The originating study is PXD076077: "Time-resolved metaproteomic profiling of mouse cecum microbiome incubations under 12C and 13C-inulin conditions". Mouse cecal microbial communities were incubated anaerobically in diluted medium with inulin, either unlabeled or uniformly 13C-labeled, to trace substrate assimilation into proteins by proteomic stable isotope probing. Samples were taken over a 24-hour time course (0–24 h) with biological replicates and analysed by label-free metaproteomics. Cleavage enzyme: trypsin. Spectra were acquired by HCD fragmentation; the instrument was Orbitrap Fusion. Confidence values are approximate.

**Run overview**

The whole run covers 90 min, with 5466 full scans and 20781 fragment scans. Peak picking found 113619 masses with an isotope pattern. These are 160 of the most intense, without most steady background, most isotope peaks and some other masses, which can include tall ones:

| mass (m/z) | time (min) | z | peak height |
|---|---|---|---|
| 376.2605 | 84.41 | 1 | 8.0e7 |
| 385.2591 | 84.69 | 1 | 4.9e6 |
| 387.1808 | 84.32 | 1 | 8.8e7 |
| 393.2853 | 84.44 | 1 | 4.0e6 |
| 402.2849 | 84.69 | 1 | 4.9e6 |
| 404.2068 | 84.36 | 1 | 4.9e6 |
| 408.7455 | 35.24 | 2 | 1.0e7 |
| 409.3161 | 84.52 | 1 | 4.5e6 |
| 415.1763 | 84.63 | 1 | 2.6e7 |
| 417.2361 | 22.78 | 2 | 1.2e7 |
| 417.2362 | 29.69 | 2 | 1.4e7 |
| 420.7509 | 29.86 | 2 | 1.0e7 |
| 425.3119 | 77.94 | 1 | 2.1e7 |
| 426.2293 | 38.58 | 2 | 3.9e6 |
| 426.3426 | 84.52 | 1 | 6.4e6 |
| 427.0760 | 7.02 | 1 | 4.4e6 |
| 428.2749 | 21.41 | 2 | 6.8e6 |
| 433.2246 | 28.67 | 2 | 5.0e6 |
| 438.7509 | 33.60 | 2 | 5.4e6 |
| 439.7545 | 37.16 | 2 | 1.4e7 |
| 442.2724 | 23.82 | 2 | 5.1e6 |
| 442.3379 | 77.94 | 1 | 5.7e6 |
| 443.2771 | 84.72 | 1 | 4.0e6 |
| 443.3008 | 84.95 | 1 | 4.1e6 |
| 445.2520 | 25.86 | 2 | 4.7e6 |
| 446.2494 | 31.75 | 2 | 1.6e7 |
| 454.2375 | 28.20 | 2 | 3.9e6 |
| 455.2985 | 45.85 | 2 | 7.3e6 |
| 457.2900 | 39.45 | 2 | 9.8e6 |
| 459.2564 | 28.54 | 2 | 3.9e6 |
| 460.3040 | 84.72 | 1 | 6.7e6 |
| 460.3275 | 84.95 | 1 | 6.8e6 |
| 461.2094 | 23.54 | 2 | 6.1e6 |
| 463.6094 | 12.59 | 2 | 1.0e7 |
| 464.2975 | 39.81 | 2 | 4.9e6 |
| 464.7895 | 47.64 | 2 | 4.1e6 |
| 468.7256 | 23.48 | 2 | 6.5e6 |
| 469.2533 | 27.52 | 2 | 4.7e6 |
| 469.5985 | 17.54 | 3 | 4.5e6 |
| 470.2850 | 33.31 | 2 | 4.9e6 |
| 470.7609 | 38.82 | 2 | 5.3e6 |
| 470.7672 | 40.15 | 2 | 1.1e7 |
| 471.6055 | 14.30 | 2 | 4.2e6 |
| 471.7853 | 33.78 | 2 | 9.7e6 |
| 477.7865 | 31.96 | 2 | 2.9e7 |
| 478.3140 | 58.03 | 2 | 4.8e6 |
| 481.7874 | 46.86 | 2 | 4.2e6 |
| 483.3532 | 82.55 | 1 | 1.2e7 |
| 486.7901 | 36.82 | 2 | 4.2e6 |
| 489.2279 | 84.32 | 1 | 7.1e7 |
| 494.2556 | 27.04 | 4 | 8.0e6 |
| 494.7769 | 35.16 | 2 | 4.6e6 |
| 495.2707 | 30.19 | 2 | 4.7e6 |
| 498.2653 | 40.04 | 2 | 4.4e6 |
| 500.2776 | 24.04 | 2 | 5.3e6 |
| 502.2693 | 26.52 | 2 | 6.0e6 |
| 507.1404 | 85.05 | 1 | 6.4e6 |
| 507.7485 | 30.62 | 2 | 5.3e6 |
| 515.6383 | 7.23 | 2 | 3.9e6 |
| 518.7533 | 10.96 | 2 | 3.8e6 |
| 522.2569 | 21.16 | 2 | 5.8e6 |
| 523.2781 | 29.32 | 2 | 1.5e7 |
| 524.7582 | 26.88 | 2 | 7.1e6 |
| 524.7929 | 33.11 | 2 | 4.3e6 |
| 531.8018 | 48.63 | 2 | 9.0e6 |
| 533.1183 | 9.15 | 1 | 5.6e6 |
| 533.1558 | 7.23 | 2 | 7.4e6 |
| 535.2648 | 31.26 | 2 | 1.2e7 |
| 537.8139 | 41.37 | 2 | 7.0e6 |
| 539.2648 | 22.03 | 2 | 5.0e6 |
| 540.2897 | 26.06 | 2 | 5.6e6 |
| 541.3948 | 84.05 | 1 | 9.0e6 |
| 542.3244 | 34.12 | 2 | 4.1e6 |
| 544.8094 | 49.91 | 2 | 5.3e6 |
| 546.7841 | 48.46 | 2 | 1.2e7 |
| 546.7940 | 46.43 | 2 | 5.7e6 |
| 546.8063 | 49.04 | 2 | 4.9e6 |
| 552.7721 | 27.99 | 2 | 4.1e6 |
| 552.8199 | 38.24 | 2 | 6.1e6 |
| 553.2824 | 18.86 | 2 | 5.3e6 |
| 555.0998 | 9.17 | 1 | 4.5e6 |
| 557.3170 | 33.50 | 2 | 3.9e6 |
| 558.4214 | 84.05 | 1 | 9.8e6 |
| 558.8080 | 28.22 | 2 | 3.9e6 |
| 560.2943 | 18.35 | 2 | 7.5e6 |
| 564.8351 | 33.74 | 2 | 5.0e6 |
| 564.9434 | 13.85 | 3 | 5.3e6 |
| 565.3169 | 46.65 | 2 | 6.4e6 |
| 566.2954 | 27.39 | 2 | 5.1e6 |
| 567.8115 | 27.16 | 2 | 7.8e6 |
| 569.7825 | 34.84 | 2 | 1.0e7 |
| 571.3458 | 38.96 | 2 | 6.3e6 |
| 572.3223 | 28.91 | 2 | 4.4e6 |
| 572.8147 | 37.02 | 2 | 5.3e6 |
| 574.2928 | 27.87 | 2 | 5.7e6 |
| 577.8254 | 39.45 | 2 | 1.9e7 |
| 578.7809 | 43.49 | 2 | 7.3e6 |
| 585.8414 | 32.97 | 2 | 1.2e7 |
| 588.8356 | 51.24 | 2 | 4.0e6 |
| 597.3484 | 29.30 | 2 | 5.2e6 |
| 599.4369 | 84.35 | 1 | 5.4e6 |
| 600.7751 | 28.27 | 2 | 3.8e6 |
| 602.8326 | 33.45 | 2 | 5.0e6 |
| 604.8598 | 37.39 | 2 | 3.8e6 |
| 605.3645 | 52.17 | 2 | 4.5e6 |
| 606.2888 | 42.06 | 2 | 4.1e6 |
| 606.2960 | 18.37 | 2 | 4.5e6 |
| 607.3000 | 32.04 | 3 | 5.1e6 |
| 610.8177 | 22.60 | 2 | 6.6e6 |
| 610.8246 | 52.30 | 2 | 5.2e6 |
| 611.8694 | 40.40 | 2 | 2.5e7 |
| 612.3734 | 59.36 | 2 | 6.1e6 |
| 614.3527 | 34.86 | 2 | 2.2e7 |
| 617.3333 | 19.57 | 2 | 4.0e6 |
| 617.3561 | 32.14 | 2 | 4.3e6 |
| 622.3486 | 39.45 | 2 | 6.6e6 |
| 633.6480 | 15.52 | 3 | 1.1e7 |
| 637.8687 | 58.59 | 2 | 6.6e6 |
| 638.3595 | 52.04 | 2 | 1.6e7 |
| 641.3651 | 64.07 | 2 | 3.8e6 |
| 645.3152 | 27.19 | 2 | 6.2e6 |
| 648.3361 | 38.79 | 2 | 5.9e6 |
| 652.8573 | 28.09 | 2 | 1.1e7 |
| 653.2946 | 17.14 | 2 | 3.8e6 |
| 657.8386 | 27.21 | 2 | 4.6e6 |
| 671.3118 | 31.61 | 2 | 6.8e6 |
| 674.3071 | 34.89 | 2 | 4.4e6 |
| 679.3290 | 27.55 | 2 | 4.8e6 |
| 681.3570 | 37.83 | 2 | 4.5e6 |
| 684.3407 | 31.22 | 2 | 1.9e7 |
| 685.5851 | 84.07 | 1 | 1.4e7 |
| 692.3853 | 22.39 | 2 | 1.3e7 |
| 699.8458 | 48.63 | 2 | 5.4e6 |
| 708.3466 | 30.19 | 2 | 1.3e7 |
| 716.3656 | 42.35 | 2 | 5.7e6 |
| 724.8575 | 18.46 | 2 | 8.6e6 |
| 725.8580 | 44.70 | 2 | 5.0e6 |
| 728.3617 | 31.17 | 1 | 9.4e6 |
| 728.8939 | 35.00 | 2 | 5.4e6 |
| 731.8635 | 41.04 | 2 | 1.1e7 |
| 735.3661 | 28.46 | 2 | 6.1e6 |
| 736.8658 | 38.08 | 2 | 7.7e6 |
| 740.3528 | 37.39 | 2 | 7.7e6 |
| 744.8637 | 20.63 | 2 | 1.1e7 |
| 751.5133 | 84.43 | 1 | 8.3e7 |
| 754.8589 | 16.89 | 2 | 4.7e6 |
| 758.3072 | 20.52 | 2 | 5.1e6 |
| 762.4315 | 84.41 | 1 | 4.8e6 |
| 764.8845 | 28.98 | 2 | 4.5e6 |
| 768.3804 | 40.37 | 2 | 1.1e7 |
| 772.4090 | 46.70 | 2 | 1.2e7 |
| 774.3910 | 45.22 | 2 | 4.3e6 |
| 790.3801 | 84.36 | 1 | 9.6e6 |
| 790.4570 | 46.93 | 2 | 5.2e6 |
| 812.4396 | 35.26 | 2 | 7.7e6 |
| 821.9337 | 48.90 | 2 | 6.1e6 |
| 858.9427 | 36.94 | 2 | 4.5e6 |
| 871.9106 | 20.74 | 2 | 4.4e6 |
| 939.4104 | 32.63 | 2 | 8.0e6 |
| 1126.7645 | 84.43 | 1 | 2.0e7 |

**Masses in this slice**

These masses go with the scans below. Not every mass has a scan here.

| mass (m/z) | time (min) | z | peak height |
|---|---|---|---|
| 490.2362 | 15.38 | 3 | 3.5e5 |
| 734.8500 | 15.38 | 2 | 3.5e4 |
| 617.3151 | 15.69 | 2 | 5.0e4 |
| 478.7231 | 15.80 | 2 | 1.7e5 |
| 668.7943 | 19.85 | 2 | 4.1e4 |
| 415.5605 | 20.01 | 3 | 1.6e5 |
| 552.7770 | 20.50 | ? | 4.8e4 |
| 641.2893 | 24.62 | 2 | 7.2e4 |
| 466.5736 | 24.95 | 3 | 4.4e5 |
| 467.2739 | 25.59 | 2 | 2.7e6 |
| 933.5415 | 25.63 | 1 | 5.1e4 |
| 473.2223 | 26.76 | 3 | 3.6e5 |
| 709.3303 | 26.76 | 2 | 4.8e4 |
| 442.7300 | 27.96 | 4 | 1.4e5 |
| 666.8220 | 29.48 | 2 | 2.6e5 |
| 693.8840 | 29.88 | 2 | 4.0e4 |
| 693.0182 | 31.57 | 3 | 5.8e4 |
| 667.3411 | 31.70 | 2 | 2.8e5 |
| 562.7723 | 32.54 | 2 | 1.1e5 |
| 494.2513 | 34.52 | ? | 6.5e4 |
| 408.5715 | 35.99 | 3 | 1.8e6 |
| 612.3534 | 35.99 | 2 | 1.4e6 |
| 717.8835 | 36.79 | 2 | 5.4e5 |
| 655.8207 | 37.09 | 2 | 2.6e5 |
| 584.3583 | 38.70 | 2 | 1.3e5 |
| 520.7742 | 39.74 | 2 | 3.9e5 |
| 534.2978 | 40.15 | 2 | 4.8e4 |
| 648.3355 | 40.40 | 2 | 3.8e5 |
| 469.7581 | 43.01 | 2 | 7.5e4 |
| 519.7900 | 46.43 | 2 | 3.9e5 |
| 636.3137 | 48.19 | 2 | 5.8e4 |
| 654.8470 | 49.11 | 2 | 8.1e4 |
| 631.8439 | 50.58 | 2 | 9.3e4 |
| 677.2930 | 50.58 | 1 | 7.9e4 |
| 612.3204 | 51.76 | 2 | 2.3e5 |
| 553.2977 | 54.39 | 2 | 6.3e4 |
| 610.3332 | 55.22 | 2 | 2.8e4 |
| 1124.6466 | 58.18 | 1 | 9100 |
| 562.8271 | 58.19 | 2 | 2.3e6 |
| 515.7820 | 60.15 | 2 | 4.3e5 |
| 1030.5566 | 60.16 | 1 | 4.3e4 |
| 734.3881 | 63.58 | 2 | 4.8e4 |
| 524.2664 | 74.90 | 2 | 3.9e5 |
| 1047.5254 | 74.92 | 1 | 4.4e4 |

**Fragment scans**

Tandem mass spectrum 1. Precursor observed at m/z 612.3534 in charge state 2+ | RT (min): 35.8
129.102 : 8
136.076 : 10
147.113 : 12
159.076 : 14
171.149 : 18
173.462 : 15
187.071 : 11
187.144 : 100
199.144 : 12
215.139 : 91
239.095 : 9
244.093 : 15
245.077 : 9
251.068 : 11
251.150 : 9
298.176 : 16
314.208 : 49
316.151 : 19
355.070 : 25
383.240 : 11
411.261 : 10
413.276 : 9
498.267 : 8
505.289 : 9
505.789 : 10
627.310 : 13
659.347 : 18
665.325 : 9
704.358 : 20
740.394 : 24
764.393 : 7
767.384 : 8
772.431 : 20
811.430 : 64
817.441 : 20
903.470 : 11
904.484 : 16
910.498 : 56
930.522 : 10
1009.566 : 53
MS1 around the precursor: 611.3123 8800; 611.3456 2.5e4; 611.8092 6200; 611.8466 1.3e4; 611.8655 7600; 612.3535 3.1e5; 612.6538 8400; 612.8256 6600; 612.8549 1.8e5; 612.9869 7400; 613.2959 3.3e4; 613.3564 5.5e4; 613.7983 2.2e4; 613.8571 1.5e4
Candidate: TIVVAIEDHVK (0.99)
Ion assignments: y1-H2O (129.10), y1 (147.11), internal-VV-CO (171.15), a2 (187.14), internal-VV (199.14), b2 (215.14), internal-ED (245.08), b3 (314.21), y3 (383.24), b4 (413.28), y4 (498.27), y9 2+ (505.29), y9 2+ 13C (505.79), y5 (627.31), y6 (740.39), y7 (811.43), y8 (910.50), y9 (1009.57)

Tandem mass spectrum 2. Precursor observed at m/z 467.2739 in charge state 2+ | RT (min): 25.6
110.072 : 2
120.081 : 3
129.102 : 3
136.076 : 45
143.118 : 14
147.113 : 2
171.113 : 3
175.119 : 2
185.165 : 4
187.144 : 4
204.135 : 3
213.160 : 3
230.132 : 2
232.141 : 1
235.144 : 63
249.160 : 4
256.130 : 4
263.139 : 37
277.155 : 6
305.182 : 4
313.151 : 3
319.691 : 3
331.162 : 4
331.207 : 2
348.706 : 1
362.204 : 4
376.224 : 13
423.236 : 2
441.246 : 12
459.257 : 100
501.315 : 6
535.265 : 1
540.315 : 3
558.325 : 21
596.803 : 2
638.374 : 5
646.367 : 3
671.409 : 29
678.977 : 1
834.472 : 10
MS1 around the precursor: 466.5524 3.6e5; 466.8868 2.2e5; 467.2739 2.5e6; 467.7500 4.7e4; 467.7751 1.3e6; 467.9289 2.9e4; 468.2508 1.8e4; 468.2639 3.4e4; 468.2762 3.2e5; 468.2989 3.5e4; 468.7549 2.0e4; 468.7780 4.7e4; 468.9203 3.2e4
Candidate: VYLVPGTGK (0.99)
Ion assignments: y1-H2O (129.10), imm(Y) (136.08), y1 (147.11), internal-LV-CO (185.17), y2 (204.14), internal-LV (213.16), y5 2+ (230.13), a2 (235.14), internal-YL-CO (249.16), internal-PGT (256.13), b2 (263.14), internal-YL (277.16), y3 (305.18), internal-PGTG (313.15), y4 (362.20), b3 (376.22), y5-H2O (441.25), y5 (459.26), y6-H2O (540.32), y6 (558.33), y7 (671.41), y8 (834.47)

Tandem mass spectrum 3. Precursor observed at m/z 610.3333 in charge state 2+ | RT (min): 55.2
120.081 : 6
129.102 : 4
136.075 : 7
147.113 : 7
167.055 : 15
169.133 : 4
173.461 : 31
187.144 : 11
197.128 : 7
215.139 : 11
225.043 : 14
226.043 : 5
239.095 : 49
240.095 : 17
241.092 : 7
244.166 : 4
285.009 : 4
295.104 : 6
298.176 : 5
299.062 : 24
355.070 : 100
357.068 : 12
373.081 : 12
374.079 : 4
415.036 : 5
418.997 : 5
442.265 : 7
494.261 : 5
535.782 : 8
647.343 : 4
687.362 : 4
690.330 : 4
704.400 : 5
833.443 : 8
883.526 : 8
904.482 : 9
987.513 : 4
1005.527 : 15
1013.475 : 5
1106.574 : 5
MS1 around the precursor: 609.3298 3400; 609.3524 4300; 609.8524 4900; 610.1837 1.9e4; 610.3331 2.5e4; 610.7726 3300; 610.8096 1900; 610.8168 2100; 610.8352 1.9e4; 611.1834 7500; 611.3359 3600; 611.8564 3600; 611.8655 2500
Candidate: unassigned

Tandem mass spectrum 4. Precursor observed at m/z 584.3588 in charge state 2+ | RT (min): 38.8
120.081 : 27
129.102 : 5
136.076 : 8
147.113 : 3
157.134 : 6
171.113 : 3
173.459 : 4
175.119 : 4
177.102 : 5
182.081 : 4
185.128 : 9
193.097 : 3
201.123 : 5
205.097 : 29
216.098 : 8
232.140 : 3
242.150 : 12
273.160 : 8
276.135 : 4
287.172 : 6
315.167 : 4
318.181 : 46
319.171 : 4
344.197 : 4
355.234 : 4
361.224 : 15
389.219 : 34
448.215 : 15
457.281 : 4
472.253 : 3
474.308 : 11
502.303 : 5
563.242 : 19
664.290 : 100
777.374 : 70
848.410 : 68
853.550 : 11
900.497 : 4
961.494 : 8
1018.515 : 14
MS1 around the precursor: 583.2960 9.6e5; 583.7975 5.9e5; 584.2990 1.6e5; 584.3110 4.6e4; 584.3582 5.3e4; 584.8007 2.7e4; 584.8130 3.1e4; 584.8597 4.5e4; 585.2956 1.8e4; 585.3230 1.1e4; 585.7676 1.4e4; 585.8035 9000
Candidate: no peptide assigned

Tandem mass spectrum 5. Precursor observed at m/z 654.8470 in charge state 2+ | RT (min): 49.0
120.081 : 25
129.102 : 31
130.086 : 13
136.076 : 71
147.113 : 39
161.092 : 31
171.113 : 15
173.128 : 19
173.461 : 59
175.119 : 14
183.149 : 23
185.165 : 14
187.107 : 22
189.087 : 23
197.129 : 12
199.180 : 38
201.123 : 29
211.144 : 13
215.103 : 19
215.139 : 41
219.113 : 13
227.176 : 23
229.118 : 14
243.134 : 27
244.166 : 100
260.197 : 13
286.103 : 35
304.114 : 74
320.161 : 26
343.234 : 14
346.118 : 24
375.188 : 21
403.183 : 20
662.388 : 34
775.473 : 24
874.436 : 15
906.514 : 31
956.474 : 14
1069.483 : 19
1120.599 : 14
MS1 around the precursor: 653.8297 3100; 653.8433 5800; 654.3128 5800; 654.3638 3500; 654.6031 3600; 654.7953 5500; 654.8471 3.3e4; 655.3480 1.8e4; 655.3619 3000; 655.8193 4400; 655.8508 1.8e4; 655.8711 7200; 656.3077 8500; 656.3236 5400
Candidate: TSDVMLGVYVPK (0.99)
Ion assignments: y1-H2O (129.10), y1-NH3 (130.09), imm(Y) (136.08), y1 (147.11), a2 (161.09), internal-LG (171.11), internal-DV-CO (187.11), b2 (189.09), internal-VP (197.13), internal-DV (215.10), y2 (244.17), b3-H2O (286.10), b3 (304.11), internal-GVY (320.16), y3 (343.23), a4 (375.19), b4 (403.18), y6 (662.39), y7 (775.47), y8 (906.51), y10 (1120.60)

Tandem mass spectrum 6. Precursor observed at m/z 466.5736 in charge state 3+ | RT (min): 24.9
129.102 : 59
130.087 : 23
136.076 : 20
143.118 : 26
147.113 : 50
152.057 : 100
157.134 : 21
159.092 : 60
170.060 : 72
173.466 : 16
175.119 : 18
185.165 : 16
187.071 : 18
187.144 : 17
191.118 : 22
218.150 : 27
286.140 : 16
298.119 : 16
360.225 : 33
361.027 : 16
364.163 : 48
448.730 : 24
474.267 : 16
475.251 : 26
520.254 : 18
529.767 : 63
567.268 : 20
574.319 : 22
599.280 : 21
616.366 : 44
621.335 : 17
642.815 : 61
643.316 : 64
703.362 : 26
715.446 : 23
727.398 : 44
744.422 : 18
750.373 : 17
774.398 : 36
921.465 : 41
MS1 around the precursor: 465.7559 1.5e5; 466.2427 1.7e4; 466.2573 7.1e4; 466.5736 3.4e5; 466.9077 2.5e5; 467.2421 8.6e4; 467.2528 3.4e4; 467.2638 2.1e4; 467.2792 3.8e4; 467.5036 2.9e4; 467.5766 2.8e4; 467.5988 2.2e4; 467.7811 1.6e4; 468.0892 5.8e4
Candidate: IPEHFAAVDAEAK (0.99)
Ion assignments: y1-H2O (129.10), y1-NH3 (130.09), y1 (147.11), y2 (218.15), internal-AVD (286.14), internal-PEH (364.16), y10 2+ (529.77), y12 2+ (642.82), y12 2+ 13C (643.32), y7 (703.36), y8 (774.40), y9 (921.47)

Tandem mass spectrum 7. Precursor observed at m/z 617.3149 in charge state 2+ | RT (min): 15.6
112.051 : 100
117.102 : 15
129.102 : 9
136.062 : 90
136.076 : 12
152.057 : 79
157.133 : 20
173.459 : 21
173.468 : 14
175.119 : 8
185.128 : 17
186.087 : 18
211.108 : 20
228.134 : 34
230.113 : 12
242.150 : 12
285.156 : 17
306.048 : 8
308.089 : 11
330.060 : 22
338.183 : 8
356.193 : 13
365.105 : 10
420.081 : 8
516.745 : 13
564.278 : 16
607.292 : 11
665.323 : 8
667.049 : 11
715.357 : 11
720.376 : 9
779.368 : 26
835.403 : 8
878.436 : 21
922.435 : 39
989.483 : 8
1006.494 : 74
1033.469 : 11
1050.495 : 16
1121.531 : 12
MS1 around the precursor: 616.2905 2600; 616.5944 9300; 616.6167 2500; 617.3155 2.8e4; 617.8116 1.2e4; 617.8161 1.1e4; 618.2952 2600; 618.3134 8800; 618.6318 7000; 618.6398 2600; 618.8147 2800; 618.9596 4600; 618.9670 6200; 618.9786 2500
Candidate: VQGAVNTPEYR (0.99)
Ion assignments: imm(Y) (136.08), y1 (175.12), b2-NH3 (211.11), b2 (228.13), b3 (285.16), y2 (338.18), b4 (356.19), y4 (564.28), y5 (665.32), y6 (779.37), y7 (878.44), y9 (1006.49)

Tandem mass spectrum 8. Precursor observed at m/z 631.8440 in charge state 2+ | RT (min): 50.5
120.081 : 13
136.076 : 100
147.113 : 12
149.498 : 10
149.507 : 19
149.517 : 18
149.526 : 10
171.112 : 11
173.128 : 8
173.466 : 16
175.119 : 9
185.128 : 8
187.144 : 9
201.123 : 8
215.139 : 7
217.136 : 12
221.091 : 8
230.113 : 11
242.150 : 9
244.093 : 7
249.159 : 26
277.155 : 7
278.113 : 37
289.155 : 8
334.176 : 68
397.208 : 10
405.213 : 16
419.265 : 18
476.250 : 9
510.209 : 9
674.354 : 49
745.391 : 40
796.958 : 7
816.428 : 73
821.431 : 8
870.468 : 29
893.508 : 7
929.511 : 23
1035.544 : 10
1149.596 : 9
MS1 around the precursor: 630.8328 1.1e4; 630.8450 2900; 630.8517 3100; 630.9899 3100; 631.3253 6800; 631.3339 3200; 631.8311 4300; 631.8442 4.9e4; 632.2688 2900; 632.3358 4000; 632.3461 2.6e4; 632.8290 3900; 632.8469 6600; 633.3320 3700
Candidate: LGYIAAPADIMK (0.99)
Ion assignments: imm(Y) (136.08), y1 (147.11), b2 (171.11), internal-IA (185.13), internal-GY (221.09), internal-YI-CO (249.16), internal-YI (277.16), b3 (334.18), internal-PADI (397.21), internal-GYIA (405.21), y6 (674.35), y7 (745.39), y8 (816.43), y9 (929.51), y11 (1149.60)

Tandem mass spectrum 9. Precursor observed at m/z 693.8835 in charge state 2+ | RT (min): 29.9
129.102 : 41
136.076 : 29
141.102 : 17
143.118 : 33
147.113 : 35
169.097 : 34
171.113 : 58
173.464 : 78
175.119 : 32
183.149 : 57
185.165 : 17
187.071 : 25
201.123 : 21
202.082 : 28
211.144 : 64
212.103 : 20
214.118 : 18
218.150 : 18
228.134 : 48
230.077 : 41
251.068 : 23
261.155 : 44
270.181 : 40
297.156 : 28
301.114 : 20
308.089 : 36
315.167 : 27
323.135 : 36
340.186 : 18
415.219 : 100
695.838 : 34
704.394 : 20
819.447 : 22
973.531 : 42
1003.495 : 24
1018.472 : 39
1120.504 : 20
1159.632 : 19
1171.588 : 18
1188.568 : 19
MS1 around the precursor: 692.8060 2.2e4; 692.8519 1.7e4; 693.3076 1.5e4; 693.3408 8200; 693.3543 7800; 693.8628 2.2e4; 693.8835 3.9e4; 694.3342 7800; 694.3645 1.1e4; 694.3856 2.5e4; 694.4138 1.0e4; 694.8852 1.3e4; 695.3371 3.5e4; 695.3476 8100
Candidate: INSVNDTQALIAK (0.90)
Ion assignments: y1-H2O (129.10), y1 (147.11), y2-NH3 (201.12), y2 (218.15), b2 (228.13), b3-H2O (297.16), b3 (315.17), y9 (973.53), y11 (1159.63)

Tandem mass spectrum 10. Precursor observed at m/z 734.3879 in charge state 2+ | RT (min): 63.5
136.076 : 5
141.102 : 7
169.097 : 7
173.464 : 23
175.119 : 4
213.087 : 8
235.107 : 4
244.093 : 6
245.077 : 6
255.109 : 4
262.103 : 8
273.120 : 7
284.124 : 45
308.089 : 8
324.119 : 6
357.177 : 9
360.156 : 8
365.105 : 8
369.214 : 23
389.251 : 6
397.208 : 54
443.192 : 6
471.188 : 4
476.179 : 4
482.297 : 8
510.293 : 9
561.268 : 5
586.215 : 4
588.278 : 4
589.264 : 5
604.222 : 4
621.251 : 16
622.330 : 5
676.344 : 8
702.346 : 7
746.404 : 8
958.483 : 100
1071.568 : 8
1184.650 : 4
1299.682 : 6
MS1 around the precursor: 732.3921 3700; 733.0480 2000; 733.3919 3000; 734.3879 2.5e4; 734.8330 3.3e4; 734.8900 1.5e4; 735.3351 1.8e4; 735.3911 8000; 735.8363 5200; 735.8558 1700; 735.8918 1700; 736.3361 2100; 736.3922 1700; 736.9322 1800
Candidate: PADLIPDELDTLR (0.99)
Ion assignments: a2 (141.10), b2 (169.10), y1 (175.12), internal-PD (213.09), internal-DE (245.08), b3 (284.12), a4 (369.21), y3 (389.25), b4 (397.21), a5 (482.30), b5 (510.29), y6 (746.40), y8 (958.48), y9 (1071.57), y10 (1184.65), y11 (1299.68)

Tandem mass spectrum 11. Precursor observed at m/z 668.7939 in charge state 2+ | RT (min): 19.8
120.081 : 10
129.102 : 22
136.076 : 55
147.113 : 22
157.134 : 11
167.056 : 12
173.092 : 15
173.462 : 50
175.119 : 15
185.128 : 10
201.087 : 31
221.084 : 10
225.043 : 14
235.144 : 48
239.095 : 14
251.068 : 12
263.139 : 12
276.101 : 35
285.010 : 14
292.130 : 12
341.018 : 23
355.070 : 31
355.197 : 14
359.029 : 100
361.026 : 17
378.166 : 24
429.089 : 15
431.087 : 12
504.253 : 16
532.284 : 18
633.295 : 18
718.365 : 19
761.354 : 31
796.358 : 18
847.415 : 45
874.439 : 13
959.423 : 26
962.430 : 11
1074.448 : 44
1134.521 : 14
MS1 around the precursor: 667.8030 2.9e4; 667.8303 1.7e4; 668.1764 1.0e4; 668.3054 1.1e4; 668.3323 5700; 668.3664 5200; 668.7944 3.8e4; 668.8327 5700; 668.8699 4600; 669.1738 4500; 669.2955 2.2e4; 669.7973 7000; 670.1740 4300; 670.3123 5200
Candidate: VYDYYESQNR (0.99)
Ion assignments: imm(Y) (136.08), y1 (175.12), a2 (235.14), b2 (263.14), b3 (378.17), y4 (504.25), y5 (633.30), y6 (796.36), y7 (959.42), y8 (1074.45)

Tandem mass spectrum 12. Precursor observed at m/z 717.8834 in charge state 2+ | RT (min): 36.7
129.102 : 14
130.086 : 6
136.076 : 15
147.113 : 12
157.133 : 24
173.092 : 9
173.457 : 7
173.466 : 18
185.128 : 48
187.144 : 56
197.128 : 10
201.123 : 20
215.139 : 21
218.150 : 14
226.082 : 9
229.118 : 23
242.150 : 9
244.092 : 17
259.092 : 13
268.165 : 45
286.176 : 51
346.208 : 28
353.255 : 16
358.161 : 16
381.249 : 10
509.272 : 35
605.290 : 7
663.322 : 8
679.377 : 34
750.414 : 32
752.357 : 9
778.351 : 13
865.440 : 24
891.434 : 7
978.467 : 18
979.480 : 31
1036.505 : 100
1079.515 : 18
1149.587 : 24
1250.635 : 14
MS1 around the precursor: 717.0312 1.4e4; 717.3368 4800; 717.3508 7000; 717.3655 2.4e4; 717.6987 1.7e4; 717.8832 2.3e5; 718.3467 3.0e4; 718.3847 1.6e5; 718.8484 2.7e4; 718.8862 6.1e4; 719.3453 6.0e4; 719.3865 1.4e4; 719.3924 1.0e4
Candidate: LATLGNDAGIYGAAK (0.99)
Ion assignments: y1-H2O (129.10), y1-NH3 (130.09), imm(Y) (136.08), y1 (147.11), a2 (157.13), internal-AT (173.09), b2 (185.13), internal-TL-CO (187.14), internal-TL-H2O (197.13), y2-NH3 (201.12), internal-TL (215.14), y2 (218.15), internal-AGI (242.15), internal-DAG (244.09), b3-H2O (268.17), b3 (286.18), y4 (346.21), b4-H2O (381.25), y5 (509.27), y7 (679.38), y8 (750.41), y9 (865.44), y10 (979.48), y11 (1036.51), y12 (1149.59), y13 (1250.64)

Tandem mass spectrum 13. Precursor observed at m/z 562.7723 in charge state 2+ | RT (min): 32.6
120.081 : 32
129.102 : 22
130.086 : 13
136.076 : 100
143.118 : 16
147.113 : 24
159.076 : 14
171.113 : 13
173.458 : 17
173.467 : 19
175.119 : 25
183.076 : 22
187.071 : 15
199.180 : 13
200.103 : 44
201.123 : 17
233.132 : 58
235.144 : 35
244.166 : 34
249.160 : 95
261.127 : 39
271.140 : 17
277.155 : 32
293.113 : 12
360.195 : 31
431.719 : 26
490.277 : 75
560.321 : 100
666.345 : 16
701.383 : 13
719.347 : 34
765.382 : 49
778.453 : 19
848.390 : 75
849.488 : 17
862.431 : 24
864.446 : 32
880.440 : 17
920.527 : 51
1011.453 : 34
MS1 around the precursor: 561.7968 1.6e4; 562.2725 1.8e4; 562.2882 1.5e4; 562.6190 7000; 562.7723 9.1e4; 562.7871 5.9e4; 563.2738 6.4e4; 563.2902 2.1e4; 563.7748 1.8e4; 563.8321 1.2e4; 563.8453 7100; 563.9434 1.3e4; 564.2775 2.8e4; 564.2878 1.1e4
Candidate: IYENDPFAR (0.99)
Ion assignments: imm(F) (120.08), imm(Y) (136.08), y1 (175.12), a2 (249.16), b2 (277.16), y4 (490.28), y6 (719.35), y7 (848.39), y8 (1011.45)

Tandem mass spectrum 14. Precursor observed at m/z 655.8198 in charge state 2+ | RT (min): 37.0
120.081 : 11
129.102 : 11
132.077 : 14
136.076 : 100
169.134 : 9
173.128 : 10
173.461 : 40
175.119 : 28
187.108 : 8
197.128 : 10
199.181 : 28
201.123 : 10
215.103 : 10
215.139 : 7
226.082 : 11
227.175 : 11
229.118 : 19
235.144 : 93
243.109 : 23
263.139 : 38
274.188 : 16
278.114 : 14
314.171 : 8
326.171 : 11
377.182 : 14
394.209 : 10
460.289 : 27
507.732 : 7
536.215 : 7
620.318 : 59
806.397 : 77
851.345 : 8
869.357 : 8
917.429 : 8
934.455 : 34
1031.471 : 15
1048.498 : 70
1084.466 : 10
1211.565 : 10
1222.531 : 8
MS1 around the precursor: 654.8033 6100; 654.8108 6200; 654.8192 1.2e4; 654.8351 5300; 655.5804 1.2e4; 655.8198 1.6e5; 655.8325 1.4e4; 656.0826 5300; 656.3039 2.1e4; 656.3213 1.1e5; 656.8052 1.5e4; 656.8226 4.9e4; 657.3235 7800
Candidate: VYNQWC[Carbamidomethyl]SVVR (0.99)
Ion assignments: imm(Y) (136.08), y1 (175.12), internal-SV (187.11), a2 (235.14), internal-NQ (243.11), b2 (263.14), y2 (274.19), internal-YN (278.11), b3 (377.18), y4 (460.29), y5 (620.32), y6 (806.40), b6 (851.35), y7-NH3 (917.43), y7 (934.46), y8-NH3 (1031.47), y8 (1048.50), y9 (1211.57)

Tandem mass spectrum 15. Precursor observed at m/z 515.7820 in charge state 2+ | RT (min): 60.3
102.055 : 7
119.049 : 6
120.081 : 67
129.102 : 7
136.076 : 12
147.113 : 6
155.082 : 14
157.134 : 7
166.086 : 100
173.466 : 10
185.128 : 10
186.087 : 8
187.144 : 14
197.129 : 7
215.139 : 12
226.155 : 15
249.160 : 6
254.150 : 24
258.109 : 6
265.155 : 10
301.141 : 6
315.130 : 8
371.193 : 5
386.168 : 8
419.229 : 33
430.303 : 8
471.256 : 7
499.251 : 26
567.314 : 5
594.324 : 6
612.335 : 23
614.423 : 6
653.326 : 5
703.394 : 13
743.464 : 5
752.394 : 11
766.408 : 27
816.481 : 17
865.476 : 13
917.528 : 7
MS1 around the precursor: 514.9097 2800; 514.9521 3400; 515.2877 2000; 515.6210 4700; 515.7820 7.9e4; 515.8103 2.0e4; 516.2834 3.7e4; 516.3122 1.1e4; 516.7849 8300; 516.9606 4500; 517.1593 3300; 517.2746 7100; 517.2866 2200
Candidate: IAGEQLPGVF (0.99)
Ion assignments: imm(E) (102.06), imm(F) (120.08), internal-PG (155.08), a2 (157.13), y1 (166.09), b2 (185.13), internal-PGV (254.15), internal-EQ (258.11), y2 (265.16), internal-GEQ (315.13), b4 (371.19), internal-AGEQ (386.17), y4 (419.23), a5 (471.26), b5 (499.25), b6-H2O (594.32), b6 (612.34), b8 (766.41), b9 (865.48)

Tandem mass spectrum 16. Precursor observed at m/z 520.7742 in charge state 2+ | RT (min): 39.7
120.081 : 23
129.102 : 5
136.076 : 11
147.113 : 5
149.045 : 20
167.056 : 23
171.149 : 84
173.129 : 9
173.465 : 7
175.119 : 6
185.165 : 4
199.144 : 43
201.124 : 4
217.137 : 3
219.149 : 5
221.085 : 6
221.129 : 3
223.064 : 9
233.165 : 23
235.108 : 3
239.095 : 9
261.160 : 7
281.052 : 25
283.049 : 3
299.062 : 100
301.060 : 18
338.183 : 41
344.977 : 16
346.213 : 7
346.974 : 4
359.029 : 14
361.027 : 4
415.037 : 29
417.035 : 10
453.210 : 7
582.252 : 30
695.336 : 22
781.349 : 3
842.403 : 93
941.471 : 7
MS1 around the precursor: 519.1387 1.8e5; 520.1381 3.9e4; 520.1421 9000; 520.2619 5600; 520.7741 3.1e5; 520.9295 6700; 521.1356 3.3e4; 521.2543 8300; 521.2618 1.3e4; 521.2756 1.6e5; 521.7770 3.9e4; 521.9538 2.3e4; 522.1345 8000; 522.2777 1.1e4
Candidate: VVFIEDYR (0.99)
Ion assignments: imm(F) (120.08), imm(Y) (136.08), a2 (171.15), y1 (175.12), b2 (199.14), internal-FI-CO (233.17), internal-FI (261.16), y2 (338.18), b3 (346.21), y3 (453.21), y4 (582.25), y5 (695.34), y6 (842.40), y7 (941.47)

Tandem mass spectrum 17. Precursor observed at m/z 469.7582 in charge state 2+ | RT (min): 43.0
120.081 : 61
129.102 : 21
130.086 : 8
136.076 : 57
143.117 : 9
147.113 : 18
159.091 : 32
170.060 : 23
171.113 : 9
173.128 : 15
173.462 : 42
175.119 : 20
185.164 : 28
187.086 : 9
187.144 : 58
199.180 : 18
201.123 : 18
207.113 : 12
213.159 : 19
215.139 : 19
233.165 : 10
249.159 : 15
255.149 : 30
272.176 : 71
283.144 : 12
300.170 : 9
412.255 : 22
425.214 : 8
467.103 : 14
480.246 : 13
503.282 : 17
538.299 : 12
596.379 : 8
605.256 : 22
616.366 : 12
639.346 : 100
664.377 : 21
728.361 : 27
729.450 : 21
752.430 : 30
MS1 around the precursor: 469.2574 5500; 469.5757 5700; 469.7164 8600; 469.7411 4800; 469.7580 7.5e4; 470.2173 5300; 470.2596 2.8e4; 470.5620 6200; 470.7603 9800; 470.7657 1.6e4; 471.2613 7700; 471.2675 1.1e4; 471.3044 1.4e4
Candidate: WITLYSR (0.98)
Ion assignments: imm(Y) (136.08), imm(W) (159.09), y1 (175.12), a2 (272.18), b2 (300.17), y3 (425.21), y4 (538.30), y5 (639.35), y6 (752.43)

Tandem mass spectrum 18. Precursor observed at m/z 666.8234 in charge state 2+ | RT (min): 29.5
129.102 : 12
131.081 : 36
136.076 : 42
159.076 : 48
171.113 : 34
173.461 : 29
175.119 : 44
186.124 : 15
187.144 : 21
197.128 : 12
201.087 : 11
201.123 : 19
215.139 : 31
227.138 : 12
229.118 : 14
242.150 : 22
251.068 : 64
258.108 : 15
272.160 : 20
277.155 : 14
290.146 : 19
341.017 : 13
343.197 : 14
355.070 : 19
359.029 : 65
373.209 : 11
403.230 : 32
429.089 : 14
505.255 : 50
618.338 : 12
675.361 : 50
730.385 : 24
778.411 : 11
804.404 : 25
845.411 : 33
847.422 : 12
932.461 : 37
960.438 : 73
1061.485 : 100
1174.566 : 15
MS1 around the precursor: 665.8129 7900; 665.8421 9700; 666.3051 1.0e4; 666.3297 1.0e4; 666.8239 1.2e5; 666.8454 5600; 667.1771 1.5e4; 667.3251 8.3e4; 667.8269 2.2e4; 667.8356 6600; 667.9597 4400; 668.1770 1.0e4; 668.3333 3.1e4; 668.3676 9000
Candidate: SALTDDNNVLDR (0.99)
Ion assignments: a2 (131.08), b2 (159.08), y1 (175.12), b3 (272.16), y2 (290.15), b4 (373.21), y3 (403.23), y6 (730.39), y7 (845.41), y8 (960.44), y9 (1061.49), y10 (1174.57)

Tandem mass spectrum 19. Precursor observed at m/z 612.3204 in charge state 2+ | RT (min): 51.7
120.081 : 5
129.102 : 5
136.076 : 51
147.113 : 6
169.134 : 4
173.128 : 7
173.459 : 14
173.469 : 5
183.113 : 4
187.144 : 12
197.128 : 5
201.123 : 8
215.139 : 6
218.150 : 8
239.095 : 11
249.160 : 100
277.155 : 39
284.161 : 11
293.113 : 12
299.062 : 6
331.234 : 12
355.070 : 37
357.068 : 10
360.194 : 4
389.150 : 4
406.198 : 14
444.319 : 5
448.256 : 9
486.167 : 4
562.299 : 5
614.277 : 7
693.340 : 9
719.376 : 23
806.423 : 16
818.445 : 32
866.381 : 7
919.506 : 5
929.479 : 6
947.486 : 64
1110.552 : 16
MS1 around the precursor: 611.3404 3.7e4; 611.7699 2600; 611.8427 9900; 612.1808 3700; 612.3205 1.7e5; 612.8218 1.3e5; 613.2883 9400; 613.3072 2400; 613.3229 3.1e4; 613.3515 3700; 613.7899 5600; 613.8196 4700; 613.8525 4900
Candidate: LYEVC[Carbamidomethyl]DILAK (0.99)
Ion assignments: y1-H2O (129.10), imm(Y) (136.08), y1 (147.11), y2-NH3 (201.12), y2 (218.15), a2 (249.16), b2 (277.16), internal-YE (293.11), y3 (331.23), y6 2+ (360.19), internal-EVC[Carbamidomethyl] (389.15), b3 (406.20), y4 (444.32), y6 (719.38), y7 (818.45), y8-H2O (929.48), y8 (947.49), y9 (1110.55)

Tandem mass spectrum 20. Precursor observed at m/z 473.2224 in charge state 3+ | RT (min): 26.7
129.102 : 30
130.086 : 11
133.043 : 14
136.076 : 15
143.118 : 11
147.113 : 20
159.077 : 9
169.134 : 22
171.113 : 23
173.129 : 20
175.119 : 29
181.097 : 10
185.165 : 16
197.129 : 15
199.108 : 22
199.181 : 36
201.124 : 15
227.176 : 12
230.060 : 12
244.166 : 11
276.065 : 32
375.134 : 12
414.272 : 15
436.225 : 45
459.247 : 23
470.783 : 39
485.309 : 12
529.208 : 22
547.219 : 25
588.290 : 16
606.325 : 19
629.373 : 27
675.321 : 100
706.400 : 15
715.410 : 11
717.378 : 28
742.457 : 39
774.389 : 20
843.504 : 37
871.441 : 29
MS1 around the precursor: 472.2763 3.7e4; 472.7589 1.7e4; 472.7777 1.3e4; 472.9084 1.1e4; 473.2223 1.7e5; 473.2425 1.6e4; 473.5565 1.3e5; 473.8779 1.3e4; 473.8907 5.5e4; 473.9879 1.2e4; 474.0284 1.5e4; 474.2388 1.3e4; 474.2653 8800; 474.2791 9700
Candidate: C[Carbamidomethyl]DVTAPVSEFHR (0.99)
Ion assignments: a1 (133.04), y1 (175.12), b2 (276.07), b3 (375.13), y7 2+ (436.23), y3 (459.25), b5-H2O (529.21), b5 (547.22), y4 (588.29), y5 (675.32), y6 (774.39), y7 (871.44)

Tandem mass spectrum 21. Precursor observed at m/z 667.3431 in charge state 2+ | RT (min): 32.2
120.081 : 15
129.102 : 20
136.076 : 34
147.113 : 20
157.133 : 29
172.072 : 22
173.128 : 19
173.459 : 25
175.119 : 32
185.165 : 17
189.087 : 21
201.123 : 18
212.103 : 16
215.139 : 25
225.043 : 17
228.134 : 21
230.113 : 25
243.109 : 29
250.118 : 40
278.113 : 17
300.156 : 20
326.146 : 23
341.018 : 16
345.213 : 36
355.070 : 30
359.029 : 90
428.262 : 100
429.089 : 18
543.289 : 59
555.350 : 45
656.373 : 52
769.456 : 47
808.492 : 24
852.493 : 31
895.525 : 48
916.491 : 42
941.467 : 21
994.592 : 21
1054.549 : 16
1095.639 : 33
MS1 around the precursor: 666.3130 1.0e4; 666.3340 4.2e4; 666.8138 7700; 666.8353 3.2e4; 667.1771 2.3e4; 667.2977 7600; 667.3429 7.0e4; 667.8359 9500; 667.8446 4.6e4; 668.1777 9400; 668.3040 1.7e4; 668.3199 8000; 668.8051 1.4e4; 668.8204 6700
Candidate: TSTQM[Oxidation]LLDGPVR (0.99)
Ion assignments: y1 (175.12), b2 (189.09), y4 (428.26), y5 (543.29), y6 (656.37), y7 (769.46), y8-CH4SO (852.49), y8 (916.49)

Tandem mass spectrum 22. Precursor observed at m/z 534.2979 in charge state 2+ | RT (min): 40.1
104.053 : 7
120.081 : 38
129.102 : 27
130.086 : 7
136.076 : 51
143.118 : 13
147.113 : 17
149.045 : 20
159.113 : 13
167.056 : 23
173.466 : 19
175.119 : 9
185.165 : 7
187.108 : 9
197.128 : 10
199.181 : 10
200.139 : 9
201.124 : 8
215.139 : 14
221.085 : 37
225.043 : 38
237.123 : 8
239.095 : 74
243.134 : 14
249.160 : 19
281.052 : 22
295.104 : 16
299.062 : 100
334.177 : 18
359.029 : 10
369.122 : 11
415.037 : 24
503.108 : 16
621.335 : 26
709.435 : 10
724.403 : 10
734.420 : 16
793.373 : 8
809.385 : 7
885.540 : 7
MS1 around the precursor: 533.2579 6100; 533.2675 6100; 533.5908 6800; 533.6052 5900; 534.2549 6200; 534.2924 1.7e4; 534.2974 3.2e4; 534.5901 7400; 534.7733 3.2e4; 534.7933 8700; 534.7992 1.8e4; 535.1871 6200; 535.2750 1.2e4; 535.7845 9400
Candidate: YGLIFAGAQK (0.85)
Ion assignments: imm(F) (120.08), y1-H2O (129.10), y1-NH3 (130.09), imm(Y) (136.08), y1 (147.11), b3 (334.18), y6 (621.34), y7 (734.42)

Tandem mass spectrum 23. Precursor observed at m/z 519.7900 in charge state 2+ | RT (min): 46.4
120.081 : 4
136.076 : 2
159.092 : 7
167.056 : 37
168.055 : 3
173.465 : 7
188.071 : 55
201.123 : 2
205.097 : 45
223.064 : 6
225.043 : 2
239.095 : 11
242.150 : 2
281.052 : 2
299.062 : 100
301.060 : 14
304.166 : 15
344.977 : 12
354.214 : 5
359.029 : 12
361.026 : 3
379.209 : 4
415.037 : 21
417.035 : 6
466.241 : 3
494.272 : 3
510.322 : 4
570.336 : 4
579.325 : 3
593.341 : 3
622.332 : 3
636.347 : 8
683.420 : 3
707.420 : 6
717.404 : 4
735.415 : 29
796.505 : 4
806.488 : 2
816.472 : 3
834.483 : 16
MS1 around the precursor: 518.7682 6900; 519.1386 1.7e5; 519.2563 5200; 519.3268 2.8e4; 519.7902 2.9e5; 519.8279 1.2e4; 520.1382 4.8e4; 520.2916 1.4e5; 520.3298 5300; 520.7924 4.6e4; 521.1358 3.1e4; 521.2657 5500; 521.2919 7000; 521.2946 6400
Candidate: GFVLDKGFR (0.98)
Ion assignments: imm(F) (120.08), b2 (205.10), b3 (304.17), y3 (379.21), y5 (622.33), y6 (735.42), y7-H2O (816.47), y7 (834.48)

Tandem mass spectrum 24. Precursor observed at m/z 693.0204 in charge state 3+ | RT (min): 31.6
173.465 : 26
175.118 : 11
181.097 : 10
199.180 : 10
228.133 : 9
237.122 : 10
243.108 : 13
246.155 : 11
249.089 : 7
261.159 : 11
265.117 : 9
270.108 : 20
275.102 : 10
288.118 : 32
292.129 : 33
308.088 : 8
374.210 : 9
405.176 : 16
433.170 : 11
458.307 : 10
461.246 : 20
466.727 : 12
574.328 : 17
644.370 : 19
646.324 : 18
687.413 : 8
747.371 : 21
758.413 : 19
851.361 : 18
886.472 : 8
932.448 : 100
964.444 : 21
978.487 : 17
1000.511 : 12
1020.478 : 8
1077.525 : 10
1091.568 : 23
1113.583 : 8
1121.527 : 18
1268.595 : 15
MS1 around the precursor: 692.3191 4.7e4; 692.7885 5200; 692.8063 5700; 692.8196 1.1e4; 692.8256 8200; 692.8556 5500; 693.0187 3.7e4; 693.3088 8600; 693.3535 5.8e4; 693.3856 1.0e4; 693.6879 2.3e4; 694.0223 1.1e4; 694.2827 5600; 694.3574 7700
Candidate: GGQVADHGEILNQNGELVAR (0.99)
Ion assignments: y1 (175.12), b3 (243.11), y2 (246.16), y4 (458.31), y6 (644.37), y7 (758.41), b9 (851.36), y8 (886.47), b10 (964.44), y9 (1000.51), b11 (1077.53)

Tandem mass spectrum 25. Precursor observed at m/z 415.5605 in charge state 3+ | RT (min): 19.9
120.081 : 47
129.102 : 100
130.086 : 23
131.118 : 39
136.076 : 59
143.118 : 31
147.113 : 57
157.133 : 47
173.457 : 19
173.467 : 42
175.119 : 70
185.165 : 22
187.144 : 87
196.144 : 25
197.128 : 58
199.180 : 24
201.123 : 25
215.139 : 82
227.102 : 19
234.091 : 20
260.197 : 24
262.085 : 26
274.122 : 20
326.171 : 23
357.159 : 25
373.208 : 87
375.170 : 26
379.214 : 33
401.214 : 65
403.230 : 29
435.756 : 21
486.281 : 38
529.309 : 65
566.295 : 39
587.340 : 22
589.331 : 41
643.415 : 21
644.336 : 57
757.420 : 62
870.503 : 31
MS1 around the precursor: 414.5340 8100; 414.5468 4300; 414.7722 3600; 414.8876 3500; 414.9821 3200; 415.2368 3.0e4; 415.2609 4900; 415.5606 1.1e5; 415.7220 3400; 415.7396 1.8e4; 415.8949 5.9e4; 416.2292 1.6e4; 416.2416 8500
Candidate: LC[Carbamidomethyl]TLLDKPER (0.95)
Ion assignments: y1 (175.12), b2 (274.12), b3-H2O (357.16), b3 (375.17), y6 2+ (379.21), y3 (401.21), y7 2+ (435.76), y8 2+ (486.28), y4 (529.31), y9 2+ (566.30), y5 (644.34), y6 (757.42), y7 (870.50)

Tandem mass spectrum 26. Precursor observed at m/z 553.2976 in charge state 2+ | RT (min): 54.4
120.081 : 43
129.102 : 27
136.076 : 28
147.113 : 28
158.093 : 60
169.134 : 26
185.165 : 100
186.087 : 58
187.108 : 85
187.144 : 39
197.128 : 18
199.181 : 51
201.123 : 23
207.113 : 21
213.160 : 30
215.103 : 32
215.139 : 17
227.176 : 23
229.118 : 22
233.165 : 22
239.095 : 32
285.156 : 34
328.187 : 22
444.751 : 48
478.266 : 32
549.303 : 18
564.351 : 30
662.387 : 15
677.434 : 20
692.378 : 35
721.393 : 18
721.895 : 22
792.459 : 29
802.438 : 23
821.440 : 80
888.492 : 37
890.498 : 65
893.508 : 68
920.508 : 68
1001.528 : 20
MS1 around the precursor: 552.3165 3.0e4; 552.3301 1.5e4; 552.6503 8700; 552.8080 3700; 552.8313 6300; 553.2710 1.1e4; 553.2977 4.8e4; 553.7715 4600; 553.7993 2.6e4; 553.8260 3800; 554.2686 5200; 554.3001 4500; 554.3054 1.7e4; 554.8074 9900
Candidate: NAVEEIFGVK (0.45)
Ion assignments: imm(F) (120.08), y1-H2O (129.10), y1 (147.11), a2 (158.09), b2 (186.09), b3 (285.16), y7 (821.44), y8 (920.51)
Probable co-eluting peptide: VIDLLAPYAK [z=2] - b2 (213.16), b3 (328.19), y4 (478.27), y5 (549.30), y6 (662.39), y8 (890.50)

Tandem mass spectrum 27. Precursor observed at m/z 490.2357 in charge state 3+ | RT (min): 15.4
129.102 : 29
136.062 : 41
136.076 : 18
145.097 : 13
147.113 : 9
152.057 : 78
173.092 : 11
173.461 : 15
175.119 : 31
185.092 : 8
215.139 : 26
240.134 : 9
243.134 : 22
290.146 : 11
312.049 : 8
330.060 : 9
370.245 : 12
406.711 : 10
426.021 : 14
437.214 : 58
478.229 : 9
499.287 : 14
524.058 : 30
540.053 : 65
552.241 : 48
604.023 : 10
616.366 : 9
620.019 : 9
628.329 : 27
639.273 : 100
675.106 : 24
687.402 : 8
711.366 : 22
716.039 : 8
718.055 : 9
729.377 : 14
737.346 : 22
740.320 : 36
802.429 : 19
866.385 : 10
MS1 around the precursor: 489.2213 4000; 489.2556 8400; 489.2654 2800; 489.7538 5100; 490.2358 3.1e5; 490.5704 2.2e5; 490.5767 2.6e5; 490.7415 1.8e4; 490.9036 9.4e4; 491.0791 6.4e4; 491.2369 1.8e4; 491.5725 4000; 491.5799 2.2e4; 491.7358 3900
Candidate: KQIEETTSDFDR (0.99)
Ion assignments: y1 (175.12), internal-IE-CO (215.14), b2-NH3 (240.13), internal-IE (243.13), y2 (290.15), b3 (370.25), b7-H2O 2+ (406.71), y3 (437.21), b4 (499.29), y4 (552.24), b5 (628.33), y5 (639.27), b6-H2O (711.37), b6 (729.38), y6 (740.32)

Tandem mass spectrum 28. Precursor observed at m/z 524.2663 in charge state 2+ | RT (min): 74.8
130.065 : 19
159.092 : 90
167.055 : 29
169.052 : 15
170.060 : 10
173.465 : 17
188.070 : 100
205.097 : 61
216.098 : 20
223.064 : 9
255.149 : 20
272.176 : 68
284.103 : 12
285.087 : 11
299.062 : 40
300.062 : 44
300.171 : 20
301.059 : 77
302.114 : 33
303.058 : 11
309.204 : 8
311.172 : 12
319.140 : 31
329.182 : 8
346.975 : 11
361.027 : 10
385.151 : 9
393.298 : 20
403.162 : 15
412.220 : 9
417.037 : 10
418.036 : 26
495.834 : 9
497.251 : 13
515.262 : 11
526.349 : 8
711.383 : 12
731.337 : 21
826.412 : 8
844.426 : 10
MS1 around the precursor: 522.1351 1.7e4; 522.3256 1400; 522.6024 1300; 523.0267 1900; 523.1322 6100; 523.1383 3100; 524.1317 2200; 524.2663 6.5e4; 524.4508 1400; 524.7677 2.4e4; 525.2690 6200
Candidate: WLGGTLTNW (0.99)
Ion assignments: imm(W) (159.09), y1 (205.10), internal-TN (216.10), a2 (272.18), b2 (300.17), y2-NH3 (302.11), internal-LTN-H2O (311.17), y2 (319.14), internal-LTN (329.18), y3-NH3 (403.16), b5-H2O (497.25), b5 (515.26), b7-H2O (711.38), y7-NH3 (731.34), b8-NH3 (826.41), y8-NH3 (844.43)

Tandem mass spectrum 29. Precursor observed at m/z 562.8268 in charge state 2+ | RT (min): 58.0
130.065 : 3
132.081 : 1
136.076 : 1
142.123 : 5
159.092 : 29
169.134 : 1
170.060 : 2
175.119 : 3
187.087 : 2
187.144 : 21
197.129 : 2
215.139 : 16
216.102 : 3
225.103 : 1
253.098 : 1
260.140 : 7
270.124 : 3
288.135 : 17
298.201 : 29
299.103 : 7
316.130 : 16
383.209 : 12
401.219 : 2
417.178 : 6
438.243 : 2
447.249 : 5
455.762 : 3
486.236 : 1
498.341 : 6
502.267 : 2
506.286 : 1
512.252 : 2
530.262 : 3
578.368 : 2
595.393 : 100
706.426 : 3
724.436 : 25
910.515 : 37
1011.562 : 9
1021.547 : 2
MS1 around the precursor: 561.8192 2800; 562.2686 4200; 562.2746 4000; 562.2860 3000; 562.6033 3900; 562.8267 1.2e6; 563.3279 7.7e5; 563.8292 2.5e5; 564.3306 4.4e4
Candidate: ITWEPPILR (0.99)
Ion assignments: imm(W) (159.09), y1 (175.12), a2 (187.14), b2-H2O (197.13), b2 (215.14), internal-TW-CO (260.14), internal-TW-H2O (270.12), internal-TW (288.14), y5 2+ (298.20), internal-WE (316.13), b3-H2O (383.21), b3 (401.22), internal-TWE (417.18), y7-NH3 2+ (447.25), y7 2+ (455.76), y4 (498.34), a4 (502.27), y8 2+ (506.29), b4-H2O (512.25), b4 (530.26), y5-NH3 (578.37), y5 (595.39), y6-H2O (706.43), y6 (724.44), y7 (910.52), y8 (1011.56)

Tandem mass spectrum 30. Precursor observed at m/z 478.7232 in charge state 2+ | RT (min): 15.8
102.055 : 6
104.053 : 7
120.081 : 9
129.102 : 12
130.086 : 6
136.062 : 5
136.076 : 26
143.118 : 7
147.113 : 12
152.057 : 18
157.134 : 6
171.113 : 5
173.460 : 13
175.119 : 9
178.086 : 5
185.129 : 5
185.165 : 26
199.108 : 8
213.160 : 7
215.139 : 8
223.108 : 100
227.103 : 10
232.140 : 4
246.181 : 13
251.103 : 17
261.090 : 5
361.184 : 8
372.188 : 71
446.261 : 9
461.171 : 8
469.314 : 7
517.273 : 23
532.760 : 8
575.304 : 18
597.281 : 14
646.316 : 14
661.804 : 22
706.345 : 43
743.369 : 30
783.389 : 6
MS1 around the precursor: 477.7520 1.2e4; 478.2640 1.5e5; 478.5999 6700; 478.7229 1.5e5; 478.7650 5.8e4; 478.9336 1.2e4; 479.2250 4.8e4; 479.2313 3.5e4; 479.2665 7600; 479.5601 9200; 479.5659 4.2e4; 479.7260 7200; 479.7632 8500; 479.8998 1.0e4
Candidate: SYMEAEVK (0.99)
Ion assignments: imm(E) (102.06), imm(M) (104.05), y1-H2O (129.10), y1-NH3 (130.09), imm(Y) (136.08), y1 (147.11), a2 (223.11), y2 (246.18), b2 (251.10), y4 (446.26), internal-MEAE (461.17), y5 (575.30), y6 (706.35)

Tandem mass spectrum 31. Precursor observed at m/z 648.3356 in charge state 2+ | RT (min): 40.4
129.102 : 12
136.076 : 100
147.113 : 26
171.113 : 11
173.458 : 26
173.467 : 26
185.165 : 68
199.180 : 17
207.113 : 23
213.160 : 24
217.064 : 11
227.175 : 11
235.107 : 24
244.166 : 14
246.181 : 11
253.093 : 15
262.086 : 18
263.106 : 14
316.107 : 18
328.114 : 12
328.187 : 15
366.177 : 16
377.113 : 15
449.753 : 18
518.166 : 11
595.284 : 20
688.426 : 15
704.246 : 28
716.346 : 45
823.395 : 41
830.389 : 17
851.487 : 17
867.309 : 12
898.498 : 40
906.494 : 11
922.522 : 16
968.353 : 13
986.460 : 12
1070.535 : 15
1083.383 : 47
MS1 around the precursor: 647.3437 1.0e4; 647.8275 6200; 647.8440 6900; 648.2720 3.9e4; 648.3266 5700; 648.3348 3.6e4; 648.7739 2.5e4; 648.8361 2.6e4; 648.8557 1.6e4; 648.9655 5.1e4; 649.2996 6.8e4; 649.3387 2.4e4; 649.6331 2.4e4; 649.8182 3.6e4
Candidate: unassigned

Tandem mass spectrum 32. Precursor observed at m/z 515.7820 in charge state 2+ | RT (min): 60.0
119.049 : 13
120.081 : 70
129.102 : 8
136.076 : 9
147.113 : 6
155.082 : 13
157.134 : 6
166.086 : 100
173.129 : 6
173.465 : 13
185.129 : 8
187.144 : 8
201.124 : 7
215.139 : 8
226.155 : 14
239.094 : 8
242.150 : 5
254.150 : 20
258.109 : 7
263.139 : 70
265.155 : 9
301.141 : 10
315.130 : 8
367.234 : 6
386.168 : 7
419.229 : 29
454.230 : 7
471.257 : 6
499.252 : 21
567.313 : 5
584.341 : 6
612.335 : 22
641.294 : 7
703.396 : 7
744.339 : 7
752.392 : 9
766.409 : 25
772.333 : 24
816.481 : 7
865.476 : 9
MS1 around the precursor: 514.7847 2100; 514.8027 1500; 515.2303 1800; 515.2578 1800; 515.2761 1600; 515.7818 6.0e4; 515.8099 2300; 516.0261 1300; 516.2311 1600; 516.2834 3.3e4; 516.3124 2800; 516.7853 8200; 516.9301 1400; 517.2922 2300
Same precursor as scan 15 and at about the same time. The peaks in common include that scan's b2, b5, b6, b8, b9, y1, y2 and y4.
Candidate: IAGEQLPGVF (0.99)
Ion assignments: imm(F) (120.08), internal-PG (155.08), a2 (157.13), y1 (166.09), b2 (185.13), b3 (242.15), internal-PGV (254.15), internal-EQ (258.11), y2 (265.16), internal-GEQ (315.13), internal-LPGV (367.23), internal-AGEQ (386.17), y4 (419.23), a5 (471.26), b5 (499.25), a6 (584.34), b6 (612.34), b8 (766.41), b9 (865.48)

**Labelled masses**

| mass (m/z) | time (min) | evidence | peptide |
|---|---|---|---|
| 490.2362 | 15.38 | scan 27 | KQIEETTSDFDR |
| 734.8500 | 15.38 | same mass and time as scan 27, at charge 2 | KQIEETTSDFDR |
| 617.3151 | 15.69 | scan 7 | VQGAVNTPEYR |
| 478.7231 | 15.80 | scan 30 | SYMEAEVK |
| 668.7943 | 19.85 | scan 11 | VYDYYESQNR |
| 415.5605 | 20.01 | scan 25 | LC[Carbamidomethyl]TLLDKPER |
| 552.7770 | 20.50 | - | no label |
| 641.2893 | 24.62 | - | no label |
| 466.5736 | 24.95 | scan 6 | IPEHFAAVDAEAK |
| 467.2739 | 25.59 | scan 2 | VYLVPGTGK |
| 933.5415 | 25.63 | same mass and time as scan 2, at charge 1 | VYLVPGTGK |
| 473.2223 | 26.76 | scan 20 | C[Carbamidomethyl]DVTAPVSEFHR |
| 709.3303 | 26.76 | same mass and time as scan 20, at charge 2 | C[Carbamidomethyl]DVTAPVSEFHR |
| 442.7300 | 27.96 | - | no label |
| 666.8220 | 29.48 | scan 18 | SALTDDNNVLDR |
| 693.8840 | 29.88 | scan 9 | INSVNDTQALIAK |
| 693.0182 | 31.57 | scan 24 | GGQVADHGEILNQNGELVAR |
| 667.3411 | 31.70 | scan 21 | TSTQM[Oxidation]LLDGPVR |
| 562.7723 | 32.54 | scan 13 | IYENDPFAR |
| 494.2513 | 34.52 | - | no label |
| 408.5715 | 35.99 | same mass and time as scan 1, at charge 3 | TIVVAIEDHVK |
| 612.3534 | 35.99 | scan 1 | TIVVAIEDHVK |
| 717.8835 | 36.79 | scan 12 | LATLGNDAGIYGAAK |
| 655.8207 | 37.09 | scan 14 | VYNQWC[Carbamidomethyl]SVVR |
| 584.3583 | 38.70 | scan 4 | no label |
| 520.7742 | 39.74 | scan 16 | VVFIEDYR |
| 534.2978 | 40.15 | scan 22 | YGLIFAGAQK |
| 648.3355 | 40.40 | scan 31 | no label |
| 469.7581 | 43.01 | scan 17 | WITLYSR |
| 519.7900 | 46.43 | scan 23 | GFVLDKGFR |
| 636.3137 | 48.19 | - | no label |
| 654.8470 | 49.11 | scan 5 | TSDVMLGVYVPK |
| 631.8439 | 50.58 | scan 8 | LGYIAAPADIMK |
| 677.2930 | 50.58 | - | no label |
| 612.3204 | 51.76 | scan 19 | LYEVC[Carbamidomethyl]DILAK |
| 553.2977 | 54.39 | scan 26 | NAVEEIFGVK (only a guess) |
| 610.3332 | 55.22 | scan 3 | no label |
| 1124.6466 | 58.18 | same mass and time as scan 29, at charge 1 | ITWEPPILR |
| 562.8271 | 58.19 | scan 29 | ITWEPPILR |
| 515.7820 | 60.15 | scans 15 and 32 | IAGEQLPGVF |
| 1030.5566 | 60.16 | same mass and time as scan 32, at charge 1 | IAGEQLPGVF |
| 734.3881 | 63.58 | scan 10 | PADLIPDELDTLR |
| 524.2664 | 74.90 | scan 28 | WLGGTLTNW |
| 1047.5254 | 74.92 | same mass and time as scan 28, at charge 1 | WLGGTLTNW |